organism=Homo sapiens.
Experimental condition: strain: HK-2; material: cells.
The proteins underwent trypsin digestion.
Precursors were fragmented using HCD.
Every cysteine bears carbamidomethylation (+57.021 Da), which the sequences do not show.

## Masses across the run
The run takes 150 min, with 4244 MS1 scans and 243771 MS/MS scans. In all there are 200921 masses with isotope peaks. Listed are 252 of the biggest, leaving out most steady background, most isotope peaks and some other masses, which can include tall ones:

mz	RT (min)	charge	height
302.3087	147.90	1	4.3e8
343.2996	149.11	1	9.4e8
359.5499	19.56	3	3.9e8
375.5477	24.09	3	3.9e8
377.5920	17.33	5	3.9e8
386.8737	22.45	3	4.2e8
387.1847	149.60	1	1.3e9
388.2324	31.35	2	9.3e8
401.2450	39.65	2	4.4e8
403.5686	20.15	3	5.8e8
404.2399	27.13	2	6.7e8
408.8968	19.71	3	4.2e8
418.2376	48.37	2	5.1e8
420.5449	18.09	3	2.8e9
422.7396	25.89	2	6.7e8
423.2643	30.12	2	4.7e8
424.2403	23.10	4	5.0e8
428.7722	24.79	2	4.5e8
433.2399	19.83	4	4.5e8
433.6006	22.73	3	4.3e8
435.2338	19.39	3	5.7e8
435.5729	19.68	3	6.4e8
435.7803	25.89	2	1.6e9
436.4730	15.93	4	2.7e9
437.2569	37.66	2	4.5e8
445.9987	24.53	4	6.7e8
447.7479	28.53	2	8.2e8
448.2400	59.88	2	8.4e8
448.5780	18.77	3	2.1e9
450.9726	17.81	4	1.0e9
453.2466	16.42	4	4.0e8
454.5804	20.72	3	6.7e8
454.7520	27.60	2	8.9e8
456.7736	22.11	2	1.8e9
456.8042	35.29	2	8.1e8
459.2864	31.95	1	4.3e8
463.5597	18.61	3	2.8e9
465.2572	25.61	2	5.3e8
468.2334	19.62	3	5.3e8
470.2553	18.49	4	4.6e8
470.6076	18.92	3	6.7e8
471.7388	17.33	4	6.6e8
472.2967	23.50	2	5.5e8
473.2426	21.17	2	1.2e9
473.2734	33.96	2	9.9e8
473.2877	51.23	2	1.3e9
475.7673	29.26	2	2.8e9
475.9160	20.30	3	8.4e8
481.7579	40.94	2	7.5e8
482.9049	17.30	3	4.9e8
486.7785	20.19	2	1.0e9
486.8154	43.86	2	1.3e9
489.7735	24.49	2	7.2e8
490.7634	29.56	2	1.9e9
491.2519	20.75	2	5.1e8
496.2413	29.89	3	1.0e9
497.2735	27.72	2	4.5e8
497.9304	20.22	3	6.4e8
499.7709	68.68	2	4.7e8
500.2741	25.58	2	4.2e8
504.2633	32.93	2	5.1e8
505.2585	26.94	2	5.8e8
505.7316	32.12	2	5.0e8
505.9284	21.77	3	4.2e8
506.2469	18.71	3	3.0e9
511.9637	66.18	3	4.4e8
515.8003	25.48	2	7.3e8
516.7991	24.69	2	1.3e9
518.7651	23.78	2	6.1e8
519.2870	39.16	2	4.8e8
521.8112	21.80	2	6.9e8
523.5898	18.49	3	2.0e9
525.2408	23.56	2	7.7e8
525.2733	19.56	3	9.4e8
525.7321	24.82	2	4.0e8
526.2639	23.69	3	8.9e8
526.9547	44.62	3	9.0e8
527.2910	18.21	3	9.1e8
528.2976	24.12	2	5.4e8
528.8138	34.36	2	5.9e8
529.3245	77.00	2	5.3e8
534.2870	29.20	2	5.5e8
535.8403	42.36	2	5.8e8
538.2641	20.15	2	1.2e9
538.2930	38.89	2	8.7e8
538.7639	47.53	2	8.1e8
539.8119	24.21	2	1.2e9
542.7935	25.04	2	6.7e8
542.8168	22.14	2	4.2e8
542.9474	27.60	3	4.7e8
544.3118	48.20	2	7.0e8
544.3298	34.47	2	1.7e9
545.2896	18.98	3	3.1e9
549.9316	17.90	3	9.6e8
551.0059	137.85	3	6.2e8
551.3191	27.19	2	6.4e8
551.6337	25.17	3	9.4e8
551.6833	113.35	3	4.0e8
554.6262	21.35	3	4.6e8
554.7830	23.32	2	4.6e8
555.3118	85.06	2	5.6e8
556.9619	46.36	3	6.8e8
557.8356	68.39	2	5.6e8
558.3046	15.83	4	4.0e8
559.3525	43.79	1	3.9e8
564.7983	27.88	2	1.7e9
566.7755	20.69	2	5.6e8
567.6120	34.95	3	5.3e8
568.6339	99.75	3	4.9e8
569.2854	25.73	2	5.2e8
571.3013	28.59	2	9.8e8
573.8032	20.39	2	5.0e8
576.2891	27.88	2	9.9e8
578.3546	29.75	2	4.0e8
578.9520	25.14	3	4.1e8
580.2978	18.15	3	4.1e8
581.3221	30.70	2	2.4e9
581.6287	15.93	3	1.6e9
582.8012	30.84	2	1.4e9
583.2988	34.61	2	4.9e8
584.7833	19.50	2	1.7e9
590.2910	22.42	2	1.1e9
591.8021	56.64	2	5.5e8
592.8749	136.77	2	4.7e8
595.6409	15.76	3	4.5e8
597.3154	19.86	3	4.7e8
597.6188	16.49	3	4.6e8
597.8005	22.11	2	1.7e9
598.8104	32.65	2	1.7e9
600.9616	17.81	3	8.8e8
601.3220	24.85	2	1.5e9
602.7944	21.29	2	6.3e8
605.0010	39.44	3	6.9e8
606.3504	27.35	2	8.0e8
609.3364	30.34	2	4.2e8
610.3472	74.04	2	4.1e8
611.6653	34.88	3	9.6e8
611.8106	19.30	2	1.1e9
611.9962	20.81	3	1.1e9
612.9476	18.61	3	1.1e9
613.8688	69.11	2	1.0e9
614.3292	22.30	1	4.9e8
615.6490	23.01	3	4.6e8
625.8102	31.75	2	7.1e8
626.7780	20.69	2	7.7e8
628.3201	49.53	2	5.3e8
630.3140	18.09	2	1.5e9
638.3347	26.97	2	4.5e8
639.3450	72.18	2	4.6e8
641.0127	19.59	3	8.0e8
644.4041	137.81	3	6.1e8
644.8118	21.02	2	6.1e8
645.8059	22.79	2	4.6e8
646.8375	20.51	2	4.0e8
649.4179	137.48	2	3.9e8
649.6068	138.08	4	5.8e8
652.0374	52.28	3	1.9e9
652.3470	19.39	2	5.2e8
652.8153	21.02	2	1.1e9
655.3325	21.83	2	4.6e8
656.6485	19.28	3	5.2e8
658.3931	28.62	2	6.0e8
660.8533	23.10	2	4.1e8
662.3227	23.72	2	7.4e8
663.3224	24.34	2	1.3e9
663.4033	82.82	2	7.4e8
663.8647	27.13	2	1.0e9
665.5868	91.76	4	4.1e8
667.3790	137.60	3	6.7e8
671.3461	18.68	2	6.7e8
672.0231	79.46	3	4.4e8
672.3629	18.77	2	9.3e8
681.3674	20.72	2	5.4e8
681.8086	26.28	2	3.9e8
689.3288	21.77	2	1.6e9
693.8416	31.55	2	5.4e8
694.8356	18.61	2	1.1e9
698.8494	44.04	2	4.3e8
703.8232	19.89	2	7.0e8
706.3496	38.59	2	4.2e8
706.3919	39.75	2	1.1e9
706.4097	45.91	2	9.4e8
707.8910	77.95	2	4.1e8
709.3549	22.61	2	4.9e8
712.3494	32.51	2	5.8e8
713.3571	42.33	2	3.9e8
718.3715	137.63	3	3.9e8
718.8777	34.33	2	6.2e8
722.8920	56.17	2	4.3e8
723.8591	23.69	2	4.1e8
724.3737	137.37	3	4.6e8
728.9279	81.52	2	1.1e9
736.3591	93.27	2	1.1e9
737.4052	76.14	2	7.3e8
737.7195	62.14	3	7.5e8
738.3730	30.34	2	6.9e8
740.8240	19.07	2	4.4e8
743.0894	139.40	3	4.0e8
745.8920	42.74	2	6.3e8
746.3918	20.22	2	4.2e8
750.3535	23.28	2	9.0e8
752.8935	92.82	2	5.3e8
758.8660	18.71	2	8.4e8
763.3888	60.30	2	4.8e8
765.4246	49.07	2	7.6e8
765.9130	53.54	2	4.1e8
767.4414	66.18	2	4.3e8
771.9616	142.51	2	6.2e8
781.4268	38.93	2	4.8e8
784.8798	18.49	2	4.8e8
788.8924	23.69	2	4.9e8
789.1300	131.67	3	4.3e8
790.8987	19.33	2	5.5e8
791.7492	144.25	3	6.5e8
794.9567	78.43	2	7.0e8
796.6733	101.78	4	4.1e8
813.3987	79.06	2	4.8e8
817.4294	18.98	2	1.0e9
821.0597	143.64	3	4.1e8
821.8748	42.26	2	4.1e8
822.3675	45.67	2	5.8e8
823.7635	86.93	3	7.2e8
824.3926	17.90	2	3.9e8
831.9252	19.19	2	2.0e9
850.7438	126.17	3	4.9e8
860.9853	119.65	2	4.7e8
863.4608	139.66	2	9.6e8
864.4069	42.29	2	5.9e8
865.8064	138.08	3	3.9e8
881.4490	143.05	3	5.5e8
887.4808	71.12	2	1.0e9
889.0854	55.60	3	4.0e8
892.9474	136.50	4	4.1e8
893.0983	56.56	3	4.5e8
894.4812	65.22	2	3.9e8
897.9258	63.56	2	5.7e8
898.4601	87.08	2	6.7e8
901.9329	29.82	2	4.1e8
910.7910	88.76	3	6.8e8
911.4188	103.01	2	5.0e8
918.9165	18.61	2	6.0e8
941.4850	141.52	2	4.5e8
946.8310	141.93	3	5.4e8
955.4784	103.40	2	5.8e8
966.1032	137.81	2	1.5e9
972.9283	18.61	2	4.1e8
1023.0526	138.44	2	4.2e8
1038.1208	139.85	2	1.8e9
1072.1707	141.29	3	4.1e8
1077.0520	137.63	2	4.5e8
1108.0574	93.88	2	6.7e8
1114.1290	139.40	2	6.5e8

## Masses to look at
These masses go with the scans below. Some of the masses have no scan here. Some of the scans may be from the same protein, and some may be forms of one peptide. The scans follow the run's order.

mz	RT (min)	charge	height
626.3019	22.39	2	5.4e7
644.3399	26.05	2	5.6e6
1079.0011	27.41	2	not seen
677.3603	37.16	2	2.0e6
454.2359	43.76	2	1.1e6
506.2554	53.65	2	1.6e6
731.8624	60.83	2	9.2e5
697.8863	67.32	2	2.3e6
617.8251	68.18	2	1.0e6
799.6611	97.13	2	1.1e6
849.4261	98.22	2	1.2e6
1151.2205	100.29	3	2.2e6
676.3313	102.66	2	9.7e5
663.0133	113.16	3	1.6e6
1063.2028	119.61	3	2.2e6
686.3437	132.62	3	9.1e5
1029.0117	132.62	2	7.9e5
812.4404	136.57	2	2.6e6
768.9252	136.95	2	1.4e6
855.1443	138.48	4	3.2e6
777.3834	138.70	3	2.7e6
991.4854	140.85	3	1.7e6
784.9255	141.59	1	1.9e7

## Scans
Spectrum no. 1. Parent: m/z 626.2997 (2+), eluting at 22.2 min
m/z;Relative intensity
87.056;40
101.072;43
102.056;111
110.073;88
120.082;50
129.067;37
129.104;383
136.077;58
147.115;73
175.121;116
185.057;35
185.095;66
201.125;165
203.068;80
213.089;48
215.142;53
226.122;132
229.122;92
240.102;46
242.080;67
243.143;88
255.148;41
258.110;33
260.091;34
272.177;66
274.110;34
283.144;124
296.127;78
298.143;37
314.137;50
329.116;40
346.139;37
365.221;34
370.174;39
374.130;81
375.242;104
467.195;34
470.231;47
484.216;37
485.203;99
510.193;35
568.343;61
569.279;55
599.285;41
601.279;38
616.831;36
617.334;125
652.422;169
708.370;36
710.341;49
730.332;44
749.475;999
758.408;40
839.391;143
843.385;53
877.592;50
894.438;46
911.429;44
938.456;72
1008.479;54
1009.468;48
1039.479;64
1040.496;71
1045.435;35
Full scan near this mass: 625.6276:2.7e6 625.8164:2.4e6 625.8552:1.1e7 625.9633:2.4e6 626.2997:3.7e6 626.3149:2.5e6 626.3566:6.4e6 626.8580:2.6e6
Putative peptide: DPTVESEEAFK
Est. probability: 90%
From: Mortality factor 4-like protein 2 (MORF4L2, Q15014)
Peaks accounted for:
147.12,y1
365.22,y3
710.34,y6
839.39,y7
938.46,y8
213.09,b2
314.14,b3
129.10,y1-18
296.13,b3-18
185.10,a2
102.06,immonium E
120.08,immonium F

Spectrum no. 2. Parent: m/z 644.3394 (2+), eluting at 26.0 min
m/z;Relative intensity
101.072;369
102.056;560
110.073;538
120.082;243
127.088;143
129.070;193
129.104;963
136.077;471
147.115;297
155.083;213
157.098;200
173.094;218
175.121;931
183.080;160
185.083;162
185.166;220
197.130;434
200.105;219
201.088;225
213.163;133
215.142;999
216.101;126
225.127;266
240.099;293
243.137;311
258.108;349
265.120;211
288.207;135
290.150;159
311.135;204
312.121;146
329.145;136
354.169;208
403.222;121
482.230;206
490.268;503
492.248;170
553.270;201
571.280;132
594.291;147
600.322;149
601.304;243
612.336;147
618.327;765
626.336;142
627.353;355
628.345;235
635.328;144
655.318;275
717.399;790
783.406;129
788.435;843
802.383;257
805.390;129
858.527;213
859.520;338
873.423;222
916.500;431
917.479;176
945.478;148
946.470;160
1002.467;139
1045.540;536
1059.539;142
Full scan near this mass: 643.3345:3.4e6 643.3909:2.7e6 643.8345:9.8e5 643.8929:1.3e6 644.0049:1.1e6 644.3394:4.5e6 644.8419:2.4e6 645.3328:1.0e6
Putative peptide: EIEQAVQSLDR
Est. probability: 99%
From: Actin-related protein 2/3 complex subunit 5-like protein (ARPC5L, Q9BPX5)
Peaks accounted for:
175.12,y1
290.15,y2
490.27,y4
618.33,y5
717.40,y6
788.44,y7
916.50,y8
1045.54,y9
243.14,b2
571.28,b5
600.32,y5-18
601.30,y5-17
225.13,b2-18
354.17,b3-18
482.23,b4-18
553.27,b5-18
102.06,a1
215.14,a2
635.33,precursor-18^2
200.11,int. QA
216.10,int. QS
101.07,immonium Q

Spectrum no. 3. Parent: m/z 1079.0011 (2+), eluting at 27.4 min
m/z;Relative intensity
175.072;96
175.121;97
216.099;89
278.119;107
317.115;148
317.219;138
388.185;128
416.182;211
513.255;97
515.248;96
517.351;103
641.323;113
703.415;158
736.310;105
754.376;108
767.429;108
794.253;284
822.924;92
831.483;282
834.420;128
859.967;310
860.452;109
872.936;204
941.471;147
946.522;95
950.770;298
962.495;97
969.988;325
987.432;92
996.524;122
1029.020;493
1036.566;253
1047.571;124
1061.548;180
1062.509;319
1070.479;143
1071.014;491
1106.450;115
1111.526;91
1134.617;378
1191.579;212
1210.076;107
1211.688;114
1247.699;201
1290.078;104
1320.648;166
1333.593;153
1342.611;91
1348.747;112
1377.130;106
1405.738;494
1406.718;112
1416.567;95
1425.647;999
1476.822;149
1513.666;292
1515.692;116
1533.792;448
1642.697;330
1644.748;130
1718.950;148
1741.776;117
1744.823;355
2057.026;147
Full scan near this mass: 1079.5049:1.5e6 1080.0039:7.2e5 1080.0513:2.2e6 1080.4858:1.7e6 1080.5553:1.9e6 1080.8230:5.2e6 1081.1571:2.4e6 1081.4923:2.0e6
Putative peptide: SDNVVEGNCADELLQNSHR
Est. probability: 99%
From: Glutamyl-tRNA(Gln) amidotransferase subunit C, mitochondrial (GATC, O43716)
Peaks accounted for:
175.12,y1
513.26,y4
641.32,y5
996.52,y8
1342.61,y11
1513.67,y13
1642.70,y14
1741.78,y15
317.12,b3
416.18,b4
515.25,b5
1644.75,b15
175.07,a2
388.19,a4
1070.48,precursor-17^2

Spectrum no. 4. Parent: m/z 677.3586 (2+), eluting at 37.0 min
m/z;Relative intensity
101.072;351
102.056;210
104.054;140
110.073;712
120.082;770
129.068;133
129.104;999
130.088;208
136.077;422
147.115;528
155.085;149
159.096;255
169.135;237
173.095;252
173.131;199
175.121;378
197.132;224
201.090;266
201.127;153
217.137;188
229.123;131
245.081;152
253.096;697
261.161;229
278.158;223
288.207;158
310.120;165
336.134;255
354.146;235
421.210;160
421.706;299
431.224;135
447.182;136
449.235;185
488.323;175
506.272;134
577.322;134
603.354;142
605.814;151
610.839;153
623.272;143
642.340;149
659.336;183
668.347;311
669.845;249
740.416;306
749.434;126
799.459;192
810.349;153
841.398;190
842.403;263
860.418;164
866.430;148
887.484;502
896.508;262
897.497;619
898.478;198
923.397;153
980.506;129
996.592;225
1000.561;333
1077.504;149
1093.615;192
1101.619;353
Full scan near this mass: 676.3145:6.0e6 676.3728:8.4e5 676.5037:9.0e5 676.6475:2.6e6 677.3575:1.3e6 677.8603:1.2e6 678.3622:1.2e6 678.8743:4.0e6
Putative peptide: DHTIFHDISLR
Est. probability: 99%
From: Small ribosomal subunit protein uS5m (MRPS5, P82675)
Peaks accounted for:
175.12,y1
288.21,y2
488.32,y4
603.35,y5
740.42,y6
887.48,y7
1000.56,y8
1101.62,y9
253.10,b2
354.15,b3
610.84,y10-18^2
336.13,b3-18
668.35,precursor-18^2
110.07,immonium H
120.08,immonium F

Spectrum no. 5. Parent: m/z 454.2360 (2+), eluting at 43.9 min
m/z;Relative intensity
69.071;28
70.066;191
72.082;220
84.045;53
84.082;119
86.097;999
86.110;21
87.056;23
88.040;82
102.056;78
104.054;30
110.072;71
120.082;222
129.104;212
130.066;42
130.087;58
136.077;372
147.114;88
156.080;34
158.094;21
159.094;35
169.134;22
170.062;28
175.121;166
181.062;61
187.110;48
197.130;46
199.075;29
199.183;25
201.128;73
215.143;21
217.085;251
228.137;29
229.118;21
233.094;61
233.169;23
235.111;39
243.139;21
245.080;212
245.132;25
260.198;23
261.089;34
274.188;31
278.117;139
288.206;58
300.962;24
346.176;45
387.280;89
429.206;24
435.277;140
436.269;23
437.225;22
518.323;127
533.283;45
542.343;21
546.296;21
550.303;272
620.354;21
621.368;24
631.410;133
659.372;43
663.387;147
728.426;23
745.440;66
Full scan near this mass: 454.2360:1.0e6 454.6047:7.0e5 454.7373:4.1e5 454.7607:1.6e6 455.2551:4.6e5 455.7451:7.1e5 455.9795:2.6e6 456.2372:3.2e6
Putative peptide: EDLDFLR
Est. probability: 98%
From: Prefoldin subunit 3 (VBP1, P61758)
Peaks accounted for:
175.12,y1
288.21,y2
435.28,y3
550.30,y4
663.39,y5
245.08,b2
158.09,y1-17
533.28,y4-17
102.06,a1
217.09,a2
84.05,immonium E-18
86.10,immonium L/I
88.04,immonium D
120.08,immonium F

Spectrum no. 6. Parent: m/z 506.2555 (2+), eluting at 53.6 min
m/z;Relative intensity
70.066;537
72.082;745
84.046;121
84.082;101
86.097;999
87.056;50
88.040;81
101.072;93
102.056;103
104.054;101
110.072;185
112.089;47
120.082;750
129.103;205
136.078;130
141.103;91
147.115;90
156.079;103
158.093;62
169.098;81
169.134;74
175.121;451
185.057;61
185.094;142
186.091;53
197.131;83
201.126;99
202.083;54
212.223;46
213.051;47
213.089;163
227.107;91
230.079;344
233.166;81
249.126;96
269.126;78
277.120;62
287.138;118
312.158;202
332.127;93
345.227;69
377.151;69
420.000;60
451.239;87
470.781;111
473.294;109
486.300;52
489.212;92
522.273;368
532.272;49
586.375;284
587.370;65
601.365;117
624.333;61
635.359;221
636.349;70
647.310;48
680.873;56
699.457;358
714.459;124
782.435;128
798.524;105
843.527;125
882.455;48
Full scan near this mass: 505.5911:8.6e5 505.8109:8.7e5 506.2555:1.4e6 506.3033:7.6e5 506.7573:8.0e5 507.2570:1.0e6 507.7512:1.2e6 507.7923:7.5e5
Putative peptide: DNFLAFER
Est. probability: 95%
From: Sec1 family domain-containing protein 2 (SCFD2, Q8WU76)
Peaks accounted for:
175.12,y1
451.24,y3
522.27,y4
635.36,y5
782.44,y6
230.08,b2
377.15,b3
158.09,y1-17
287.14,y2-17
213.05,b2-17
88.04,a1
202.08,a2
84.05,immonium E-18
86.10,immonium L/I
87.06,immonium N
102.06,immonium E
112.09,immonium R-17
120.08,immonium F

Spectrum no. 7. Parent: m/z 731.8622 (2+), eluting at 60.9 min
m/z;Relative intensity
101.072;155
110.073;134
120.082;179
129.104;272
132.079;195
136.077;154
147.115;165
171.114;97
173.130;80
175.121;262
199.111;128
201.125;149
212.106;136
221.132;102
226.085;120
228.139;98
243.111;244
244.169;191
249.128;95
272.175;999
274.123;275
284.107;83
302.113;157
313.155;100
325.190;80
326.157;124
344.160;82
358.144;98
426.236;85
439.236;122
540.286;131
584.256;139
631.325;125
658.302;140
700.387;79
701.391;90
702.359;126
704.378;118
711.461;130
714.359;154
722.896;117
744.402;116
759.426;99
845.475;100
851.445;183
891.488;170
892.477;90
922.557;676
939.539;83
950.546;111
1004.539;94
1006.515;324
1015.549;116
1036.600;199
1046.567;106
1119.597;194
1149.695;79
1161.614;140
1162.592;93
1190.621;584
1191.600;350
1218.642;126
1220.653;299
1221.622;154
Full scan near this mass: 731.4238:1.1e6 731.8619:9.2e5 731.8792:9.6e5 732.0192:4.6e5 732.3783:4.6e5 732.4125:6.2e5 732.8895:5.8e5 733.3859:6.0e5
Putative peptide: DWDSSINLTFHK
Est. probability: 50%
From: Sec1 family domain-containing protein 2 (SCFD2, Q8WU76), if the peptide is right
Peaks accounted for:
147.12,y1
759.43,y6
1046.57,y9
302.11,b2
129.10,y1-18
284.11,b2-18
274.12,a2
110.07,immonium H
120.08,immonium F

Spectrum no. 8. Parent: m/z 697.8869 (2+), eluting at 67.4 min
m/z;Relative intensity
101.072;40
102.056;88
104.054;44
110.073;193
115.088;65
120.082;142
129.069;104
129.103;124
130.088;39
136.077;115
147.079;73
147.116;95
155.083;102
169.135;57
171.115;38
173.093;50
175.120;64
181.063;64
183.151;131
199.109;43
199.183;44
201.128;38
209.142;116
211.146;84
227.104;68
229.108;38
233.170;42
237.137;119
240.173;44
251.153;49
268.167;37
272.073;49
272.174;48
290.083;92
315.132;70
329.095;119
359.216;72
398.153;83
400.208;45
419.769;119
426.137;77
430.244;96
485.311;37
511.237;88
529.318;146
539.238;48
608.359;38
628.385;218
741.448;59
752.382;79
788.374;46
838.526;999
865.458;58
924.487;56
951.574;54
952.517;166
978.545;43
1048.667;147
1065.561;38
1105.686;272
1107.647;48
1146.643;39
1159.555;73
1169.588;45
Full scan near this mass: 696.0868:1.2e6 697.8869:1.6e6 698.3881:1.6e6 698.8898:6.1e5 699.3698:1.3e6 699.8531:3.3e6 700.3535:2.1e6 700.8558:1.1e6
Putative peptide: ECGPLPIVVASPR
Est. probability: 99%
From: Small ribosomal subunit protein uS5m (MRPS5, P82675)
Peaks accounted for:
175.12,y1
272.17,y2
430.24,y4
529.32,y5
628.39,y6
838.53,y8
419.77,y8^2
1048.67,y10
1105.69,y11
290.08,b2
272.07,b2-18
329.10,b3-18
539.24,b5-18
102.06,a1
155.08,int. GP
171.12,int. VA
183.15,int. PL-28
211.15,int. PL
268.17,int. GPL

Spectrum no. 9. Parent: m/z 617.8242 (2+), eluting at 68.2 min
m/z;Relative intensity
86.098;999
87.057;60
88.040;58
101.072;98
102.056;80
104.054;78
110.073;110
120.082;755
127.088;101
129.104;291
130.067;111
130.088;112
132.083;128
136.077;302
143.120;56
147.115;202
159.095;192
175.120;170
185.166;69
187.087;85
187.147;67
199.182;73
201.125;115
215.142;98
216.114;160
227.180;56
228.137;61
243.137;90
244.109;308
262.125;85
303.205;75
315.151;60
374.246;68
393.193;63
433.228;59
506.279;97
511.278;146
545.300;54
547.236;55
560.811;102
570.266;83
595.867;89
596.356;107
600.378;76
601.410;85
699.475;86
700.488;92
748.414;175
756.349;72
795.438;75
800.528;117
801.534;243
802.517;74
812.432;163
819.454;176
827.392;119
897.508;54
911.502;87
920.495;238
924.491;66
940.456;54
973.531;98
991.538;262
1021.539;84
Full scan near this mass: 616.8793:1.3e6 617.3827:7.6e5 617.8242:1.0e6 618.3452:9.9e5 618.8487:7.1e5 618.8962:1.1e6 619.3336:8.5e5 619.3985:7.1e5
Putative peptide: GWATAELIMSR
Est. probability: 99%
From: BOS complex subunit TMEM147 (TMEM147, Q9BVK8)
Peaks accounted for:
175.12,y1
393.19,y3
506.28,y4
748.41,y6
819.45,y7
920.50,y8
991.54,y9
244.11,b2
315.15,b3
973.53,y9-18
216.11,a2
86.10,immonium L/I
102.06,immonium E
104.05,immonium M
159.10,immonium W

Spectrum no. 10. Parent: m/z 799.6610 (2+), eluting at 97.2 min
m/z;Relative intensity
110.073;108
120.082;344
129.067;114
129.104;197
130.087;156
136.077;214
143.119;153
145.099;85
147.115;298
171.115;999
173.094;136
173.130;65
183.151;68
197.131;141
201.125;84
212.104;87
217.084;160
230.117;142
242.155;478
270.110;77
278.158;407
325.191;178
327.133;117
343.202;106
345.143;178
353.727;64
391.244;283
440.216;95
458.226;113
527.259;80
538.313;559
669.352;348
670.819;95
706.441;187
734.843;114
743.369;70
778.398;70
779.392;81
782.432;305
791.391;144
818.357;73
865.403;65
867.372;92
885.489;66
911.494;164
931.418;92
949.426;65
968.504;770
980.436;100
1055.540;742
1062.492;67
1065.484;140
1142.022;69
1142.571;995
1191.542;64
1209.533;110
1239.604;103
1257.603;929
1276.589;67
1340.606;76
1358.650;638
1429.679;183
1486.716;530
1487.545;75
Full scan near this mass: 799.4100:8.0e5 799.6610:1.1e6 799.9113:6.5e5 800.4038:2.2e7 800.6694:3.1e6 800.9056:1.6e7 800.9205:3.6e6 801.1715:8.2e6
Putative peptide: no peptide assigned

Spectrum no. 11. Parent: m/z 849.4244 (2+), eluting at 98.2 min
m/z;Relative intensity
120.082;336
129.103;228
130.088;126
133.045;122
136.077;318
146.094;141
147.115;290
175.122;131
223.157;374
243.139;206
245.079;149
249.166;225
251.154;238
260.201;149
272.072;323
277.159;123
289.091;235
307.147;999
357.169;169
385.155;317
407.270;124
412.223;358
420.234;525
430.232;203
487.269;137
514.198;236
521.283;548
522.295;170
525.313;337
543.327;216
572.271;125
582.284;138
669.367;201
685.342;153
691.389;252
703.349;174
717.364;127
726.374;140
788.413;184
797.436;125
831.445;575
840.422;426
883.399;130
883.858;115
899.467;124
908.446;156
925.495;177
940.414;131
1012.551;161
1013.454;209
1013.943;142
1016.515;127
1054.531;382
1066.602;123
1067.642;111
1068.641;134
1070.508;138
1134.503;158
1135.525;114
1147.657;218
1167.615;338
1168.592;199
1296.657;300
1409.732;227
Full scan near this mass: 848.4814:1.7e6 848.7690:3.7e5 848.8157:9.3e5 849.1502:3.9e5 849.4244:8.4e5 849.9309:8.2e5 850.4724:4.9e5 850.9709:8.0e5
Putative peptide: QCIELEQQFDFLK
Est. probability: 99%
From: Dr1-associated corepressor (DRAP1, Q14919)
Peaks accounted for:
147.12,y1
260.20,y2
407.27,y3
522.30,y4
669.37,y5
797.44,y6
925.50,y7
1054.53,y8
1167.62,y9
1296.66,y10
1409.73,y11
129.10,y1-18
130.09,y1-17
272.07,b2-17
385.16,b3-17
514.20,b4-17
883.40,b7-18
840.42,precursor-18^2
120.08,immonium F
133.05,immonium C(cam)

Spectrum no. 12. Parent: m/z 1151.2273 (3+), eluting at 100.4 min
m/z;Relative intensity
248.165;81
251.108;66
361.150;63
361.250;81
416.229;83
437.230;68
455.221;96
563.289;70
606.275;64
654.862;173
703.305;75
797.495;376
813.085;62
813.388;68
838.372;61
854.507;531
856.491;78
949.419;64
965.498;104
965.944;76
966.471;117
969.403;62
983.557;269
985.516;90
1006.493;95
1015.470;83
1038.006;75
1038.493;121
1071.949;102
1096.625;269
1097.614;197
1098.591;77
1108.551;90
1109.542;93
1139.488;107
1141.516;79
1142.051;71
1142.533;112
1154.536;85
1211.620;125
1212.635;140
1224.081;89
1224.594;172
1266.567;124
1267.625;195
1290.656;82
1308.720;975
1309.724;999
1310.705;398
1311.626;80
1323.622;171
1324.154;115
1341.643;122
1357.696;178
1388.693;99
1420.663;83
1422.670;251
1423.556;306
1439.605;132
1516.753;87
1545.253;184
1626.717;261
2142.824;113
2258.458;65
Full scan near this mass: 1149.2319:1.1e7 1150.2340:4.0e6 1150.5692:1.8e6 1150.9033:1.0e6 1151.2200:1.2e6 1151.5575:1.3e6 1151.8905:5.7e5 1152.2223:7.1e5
Putative peptide: none found

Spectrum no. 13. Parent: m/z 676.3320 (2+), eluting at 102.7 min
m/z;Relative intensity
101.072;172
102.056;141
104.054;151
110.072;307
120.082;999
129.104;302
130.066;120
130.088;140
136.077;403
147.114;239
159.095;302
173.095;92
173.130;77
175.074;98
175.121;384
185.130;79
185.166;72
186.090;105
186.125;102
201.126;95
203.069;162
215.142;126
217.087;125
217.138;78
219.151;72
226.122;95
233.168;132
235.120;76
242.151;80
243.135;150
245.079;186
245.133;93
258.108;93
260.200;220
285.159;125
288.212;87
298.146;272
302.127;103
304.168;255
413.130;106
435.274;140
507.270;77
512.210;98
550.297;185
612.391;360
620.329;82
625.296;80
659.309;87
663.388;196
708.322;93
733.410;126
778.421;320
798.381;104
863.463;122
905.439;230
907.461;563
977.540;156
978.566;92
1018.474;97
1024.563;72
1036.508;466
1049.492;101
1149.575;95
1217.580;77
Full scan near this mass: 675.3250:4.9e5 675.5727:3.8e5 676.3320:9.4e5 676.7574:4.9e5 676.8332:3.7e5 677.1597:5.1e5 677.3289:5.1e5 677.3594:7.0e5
Against scan 5, the neutral mass is about 444.19 Da heavier. The peaks in common include that scan's y1, y3, y4 and y5.
Putative peptide: DSLEEDLDFLR
Est. probability: 99%
From: Prefoldin subunit 3 (VBP1, P61758)
Peaks accounted for:
175.12,y1
435.27,y3
550.30,y4
663.39,y5
778.42,y6
907.46,y7
1036.51,y8
1149.58,y9
203.07,b2
1018.47,y8-18
298.15,b3-18
175.07,a2
102.06,immonium E
120.08,immonium F

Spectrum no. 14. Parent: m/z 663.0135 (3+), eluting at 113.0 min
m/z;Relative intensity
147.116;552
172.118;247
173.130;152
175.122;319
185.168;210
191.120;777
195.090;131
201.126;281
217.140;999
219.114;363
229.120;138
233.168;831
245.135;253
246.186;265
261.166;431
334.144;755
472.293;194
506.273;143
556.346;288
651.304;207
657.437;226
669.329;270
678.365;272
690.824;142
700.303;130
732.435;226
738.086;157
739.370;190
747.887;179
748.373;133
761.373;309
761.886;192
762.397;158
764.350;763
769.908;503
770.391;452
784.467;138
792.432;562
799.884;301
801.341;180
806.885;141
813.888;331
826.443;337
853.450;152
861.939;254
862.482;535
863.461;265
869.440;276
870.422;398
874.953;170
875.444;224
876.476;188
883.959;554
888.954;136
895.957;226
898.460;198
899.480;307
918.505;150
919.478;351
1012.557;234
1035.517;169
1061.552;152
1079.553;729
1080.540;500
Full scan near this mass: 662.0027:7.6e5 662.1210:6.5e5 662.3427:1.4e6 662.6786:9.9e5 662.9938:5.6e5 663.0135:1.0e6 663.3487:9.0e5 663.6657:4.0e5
Putative peptide: SLTYM[+15.9949]SINYNQLASIPR
Est. probability: 30%
From: Leucine-rich repeat-containing protein 69 (LRRC69, Q6ZNQ3), if the peptide is right
Peaks accounted for:
175.12,y1
472.29,y4
784.47,y7
761.89,y13^2
201.13,b2
173.13,a2

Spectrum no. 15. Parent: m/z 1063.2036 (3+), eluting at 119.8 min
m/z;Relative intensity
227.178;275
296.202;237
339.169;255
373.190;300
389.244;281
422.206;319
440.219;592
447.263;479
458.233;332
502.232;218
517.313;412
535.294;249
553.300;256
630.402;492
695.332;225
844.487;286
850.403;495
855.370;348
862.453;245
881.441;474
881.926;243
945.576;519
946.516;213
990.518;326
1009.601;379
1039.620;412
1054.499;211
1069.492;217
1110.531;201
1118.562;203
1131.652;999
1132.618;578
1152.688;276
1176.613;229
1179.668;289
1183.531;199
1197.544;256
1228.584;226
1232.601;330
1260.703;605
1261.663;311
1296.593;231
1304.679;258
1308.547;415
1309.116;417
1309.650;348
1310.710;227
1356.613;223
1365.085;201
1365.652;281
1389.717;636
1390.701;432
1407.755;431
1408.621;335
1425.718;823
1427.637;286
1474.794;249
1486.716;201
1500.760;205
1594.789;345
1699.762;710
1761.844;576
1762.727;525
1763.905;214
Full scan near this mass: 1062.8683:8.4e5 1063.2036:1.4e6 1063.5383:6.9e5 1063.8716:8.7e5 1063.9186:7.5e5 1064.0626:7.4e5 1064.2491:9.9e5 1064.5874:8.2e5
Putative peptide: ELNTLCSELHVEPFQEEGETTILQ[+0.9840]LEK
Est. probability: 55%
Other possibilities: ELNTLCSELHVEPFQEEGETTILQLEK picked at isotope +1, 10%
A deamidated peptide is hard to tell from a heavier isotope of the unmodified one.
From: Protein regulator of cytokinesis 1 (PRC1, O43663), if the peptide is right
Peaks accounted for (top candidate):
389.24,y3
1132.62,y10
1261.66,y11
1390.70,y12
881.93,y15^2
1309.12,y22^2
1365.65,y23^2
458.23,b4
1197.54,b10
1500.76,y13-18
339.17,b3-18
440.22,b4-18
553.30,b5-18
1408.62,b12-17
373.19,int. PFQ
502.23,int. EPFQ

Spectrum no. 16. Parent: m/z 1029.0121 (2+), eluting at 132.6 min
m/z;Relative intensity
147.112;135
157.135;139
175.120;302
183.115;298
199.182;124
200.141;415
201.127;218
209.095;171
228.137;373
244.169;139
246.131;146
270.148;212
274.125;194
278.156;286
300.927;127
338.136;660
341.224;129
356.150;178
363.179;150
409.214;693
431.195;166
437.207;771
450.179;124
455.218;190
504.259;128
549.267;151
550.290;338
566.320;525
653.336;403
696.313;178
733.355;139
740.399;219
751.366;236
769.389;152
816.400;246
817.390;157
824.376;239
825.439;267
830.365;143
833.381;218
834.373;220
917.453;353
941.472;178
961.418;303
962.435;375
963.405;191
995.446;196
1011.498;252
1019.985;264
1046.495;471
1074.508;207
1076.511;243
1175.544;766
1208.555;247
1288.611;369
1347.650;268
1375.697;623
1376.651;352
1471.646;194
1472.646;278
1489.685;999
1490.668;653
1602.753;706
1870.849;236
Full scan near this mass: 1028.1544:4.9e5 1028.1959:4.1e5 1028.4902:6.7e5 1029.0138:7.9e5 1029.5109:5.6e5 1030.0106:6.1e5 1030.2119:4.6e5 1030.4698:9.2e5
Putative peptide: EPEVLNSLEETYSPFFR
Est. probability: 99%
From: Zinc finger CCCH domain-containing protein 14 (ZC3H14, Q6PJT7)
Peaks accounted for:
175.12,y1
653.34,y5
816.40,y6
917.45,y7
1046.50,y8
1175.54,y9
1288.61,y10
1489.69,y12
1602.75,y13
356.15,b3
455.22,b4
1011.50,b9
1472.65,y12-17
209.10,b2-18
338.14,b3-18
437.21,b4-18
550.29,b5-18
751.37,b7-18
1019.99,precursor-18^2

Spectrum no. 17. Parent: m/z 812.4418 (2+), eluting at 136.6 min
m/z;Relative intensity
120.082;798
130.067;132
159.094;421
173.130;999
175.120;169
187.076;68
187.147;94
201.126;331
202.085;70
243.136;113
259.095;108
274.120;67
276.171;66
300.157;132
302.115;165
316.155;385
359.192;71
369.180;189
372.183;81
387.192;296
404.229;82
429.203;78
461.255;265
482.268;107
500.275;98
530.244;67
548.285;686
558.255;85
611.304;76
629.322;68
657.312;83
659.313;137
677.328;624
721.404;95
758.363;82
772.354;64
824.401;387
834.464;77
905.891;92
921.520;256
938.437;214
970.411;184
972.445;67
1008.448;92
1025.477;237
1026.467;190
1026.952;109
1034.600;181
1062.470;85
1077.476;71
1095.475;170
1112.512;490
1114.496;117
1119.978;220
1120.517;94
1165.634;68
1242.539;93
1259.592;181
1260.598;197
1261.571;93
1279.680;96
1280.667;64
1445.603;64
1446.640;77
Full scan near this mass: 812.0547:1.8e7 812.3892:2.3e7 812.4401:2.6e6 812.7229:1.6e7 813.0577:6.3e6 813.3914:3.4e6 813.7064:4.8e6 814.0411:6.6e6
Putative peptide: SGSINMLSLTQGLFR
Est. probability: 70%
From: Small ribosomal subunit protein uS5m (MRPS5, P82675), if the peptide is right
Peaks accounted for:
175.12,y1
721.40,y6
921.52,y8
461.26,y8^2
1034.60,y9
1165.63,y10
1279.68,y11
772.35,b8-18
120.08,immonium F

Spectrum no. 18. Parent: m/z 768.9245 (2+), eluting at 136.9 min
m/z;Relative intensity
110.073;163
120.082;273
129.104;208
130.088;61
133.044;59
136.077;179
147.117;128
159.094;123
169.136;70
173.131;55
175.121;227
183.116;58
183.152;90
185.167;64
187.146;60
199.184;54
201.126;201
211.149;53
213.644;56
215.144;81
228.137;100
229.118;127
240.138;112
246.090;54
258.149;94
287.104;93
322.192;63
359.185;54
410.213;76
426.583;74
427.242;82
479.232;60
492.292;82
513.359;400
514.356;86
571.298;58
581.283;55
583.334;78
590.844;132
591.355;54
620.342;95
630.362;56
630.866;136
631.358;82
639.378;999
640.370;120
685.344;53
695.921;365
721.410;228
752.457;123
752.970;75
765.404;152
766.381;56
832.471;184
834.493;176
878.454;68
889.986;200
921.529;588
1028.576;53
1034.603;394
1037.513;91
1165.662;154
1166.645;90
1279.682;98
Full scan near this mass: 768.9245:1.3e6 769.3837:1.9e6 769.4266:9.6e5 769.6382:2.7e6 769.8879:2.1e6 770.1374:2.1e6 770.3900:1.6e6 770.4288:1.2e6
Putative peptide: GSINMLSLTQGLFR
Est. probability: 99%
From: Small ribosomal subunit protein uS5m (MRPS5, P82675)
Peaks accounted for:
175.12,y1
322.19,y2
492.29,y4
721.41,y6
834.49,y7
921.53,y8
1034.60,y9
1165.66,y10
583.33,y10^2
1279.68,y11
258.15,b3
631.36,y11-18^2
240.14,b3-18
685.34,b7-18
120.08,immonium F

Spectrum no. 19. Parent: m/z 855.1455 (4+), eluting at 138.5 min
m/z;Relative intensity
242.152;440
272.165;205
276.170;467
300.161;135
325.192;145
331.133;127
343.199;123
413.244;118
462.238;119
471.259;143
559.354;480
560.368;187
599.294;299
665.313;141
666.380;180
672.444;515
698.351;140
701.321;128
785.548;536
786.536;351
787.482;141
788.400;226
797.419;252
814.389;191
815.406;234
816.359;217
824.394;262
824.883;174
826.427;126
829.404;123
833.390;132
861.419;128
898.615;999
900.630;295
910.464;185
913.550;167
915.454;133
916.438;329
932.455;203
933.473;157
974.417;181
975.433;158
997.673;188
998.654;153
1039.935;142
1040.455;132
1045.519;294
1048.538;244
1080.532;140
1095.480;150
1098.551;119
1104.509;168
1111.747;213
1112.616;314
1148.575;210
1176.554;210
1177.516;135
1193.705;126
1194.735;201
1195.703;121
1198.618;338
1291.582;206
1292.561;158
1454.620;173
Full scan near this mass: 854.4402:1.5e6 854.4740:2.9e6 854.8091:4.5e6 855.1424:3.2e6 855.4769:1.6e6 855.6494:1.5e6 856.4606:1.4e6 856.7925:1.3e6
Putative peptide: LQIDPVMAETLQMSQDYYDMESMVHADTR
Est. probability: 90%
From: Zinc finger CCCH domain-containing protein 14 (ZC3H14, Q6PJT7)
Peaks accounted for:
276.17,y2
462.24,y4
599.29,y5
698.35,y6
829.40,y7
916.44,y8
1454.62,y12
974.42,y16^2
1039.94,y17^2
242.15,b2
666.38,b6
797.42,b7
1098.55,b10
1080.53,b10-18
325.19,int. TLQ-18
343.20,int. TLQ

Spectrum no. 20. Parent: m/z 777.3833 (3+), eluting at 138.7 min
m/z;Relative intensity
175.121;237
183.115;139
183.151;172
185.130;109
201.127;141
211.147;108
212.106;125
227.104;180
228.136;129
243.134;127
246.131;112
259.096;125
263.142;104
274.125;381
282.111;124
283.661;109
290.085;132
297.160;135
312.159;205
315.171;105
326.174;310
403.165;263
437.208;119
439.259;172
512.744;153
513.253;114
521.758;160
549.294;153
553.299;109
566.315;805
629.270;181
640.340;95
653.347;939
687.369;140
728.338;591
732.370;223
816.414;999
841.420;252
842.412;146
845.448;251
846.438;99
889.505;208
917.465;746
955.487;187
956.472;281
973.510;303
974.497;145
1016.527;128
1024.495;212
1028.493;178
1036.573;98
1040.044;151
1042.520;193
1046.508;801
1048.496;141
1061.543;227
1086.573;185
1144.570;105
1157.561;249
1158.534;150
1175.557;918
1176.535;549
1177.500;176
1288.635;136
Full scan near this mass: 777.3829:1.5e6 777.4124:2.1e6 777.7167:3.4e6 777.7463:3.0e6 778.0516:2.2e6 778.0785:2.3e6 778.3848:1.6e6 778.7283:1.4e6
Against scan 16, this peptide measures about 273.12 Da heavier. Recurring here: that scan's y1, y5, y6, y7, y8, y9 and y10. Moved by the same mass: that scan's b3 to 629.27 (b5 here), b4 to 728.34 (b6 here).
Putative peptide: LCEPEVLNSLEETYSPFFR
Est. probability: 99%
From: Zinc finger CCCH domain-containing protein 14 (ZC3H14, Q6PJT7)
Peaks accounted for:
175.12,y1
566.32,y4
283.66,y4^2
653.35,y5
816.41,y6
917.47,y7
1046.51,y8
1175.56,y9
1288.64,y10
274.13,b2
403.17,b3
629.27,b5
728.34,b6
841.42,b7
549.29,y4-17
1028.49,y8-18
1158.53,y9-17
955.49,y16-18^2
1024.50,b9-18
246.13,a2
183.12,int. SL-18
201.13,int. SL
227.10,int. EP
228.14,int. LN
259.10,int. EE
290.09,int. CE
297.16,int. LNS-18
315.17,int. LNS
326.17,int. PEV
439.26,int. PEVL
640.34,int. PEVLNS

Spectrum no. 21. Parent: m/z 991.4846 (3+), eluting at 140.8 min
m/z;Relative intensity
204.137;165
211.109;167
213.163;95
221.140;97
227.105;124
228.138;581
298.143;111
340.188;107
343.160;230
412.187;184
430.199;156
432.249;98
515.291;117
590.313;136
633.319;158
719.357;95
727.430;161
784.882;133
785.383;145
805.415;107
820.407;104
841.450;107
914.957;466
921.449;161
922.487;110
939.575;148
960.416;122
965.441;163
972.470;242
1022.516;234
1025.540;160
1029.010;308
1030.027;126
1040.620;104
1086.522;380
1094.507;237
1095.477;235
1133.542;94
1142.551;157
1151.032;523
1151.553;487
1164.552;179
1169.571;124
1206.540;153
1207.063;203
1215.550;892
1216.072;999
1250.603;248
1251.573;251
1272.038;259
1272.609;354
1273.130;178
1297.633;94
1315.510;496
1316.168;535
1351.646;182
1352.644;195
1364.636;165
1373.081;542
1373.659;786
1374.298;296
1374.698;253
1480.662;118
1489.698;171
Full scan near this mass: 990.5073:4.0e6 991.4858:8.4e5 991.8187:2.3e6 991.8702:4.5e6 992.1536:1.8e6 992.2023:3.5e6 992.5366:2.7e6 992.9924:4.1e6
Putative peptide: NLDSLEEDLDFLRDQFTTTEVNMAR
Est. probability: 99%
From: Prefoldin subunit 3 (VBP1, P61758)
Peaks accounted for:
590.31,y5
719.36,y6
820.41,y7
921.45,y8
1169.57,y10
1297.63,y11
784.88,y13^2
914.96,y15^2
972.47,y16^2
1029.01,y17^2
1086.52,y18^2
1151.03,y19^2
1215.55,y20^2
228.14,b2
343.16,b3
430.20,b4
1151.55,y10-18
1142.55,y19-17^2
1206.54,y20-18^2
1207.06,y20-17^2
1364.64,y23-17^2
211.11,b2-17
412.19,b4-18
785.38,y13^2+i

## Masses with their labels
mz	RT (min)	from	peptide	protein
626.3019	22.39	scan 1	DPTVESEEAFK	MORF4L2
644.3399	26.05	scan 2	EIEQAVQSLDR	ARPC5L
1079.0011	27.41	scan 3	SDNVVEGNCADELLQNSHR	GATC
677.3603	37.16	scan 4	DHTIFHDISLR	MRPS5
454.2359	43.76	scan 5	EDLDFLR	VBP1
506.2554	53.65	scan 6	DNFLAFER	SCFD2
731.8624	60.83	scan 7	DWDSSINLTFHK (only a guess)	SCFD2, if the peptide is right
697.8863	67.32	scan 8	ECGPLPIVVASPR	MRPS5
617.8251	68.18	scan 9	GWATAELIMSR	TMEM147
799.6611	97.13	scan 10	unknown	-
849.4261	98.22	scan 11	QCIELEQQFDFLK	DRAP1
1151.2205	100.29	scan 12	unknown	-
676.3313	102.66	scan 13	DSLEEDLDFLR	VBP1
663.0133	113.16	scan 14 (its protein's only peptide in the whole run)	SLTYM[+15.9949]SINYNQLASIPR (only a guess)	LRRC69, if the peptide is right (rests on one peptide)
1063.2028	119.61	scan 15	ELNTLCSELHVEPFQEEGETTILQ[+0.9840]LEK (uncertain)	PRC1, if the peptide is right
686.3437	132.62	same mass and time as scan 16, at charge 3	EPEVLNSLEETYSPFFR	ZC3H14
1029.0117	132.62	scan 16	EPEVLNSLEETYSPFFR	ZC3H14
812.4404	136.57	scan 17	SGSINMLSLTQGLFR (uncertain)	MRPS5, if the peptide is right
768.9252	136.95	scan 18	GSINMLSLTQGLFR	MRPS5
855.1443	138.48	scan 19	LQIDPVMAETLQMSQDYYDMESMVHADTR	ZC3H14
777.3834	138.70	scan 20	LCEPEVLNSLEETYSPFFR	ZC3H14
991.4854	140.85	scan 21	NLDSLEEDLDFLRDQFTTTEVNMAR	VBP1
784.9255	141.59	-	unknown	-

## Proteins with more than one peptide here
- Scans 4, 8 and 18: 3 peptides of Small ribosomal subunit protein uS5m (MRPS5, P82675). These scans cover residues 287-297, 338-351 and 376-388 of its 430 residues. Scan 17 may belong here too.
- Scans 5, 13 and 21: 3 peptides of Prefoldin subunit 3 (VBP1, P61758). These scans cover residues 154-178 of its 197 residues.
- Scans 16, 19 and 20: 3 peptides of Zinc finger CCCH domain-containing protein 14 (ZC3H14, Q6PJT7). These scans cover residues 260-278 and 437-465 of its 736 residues.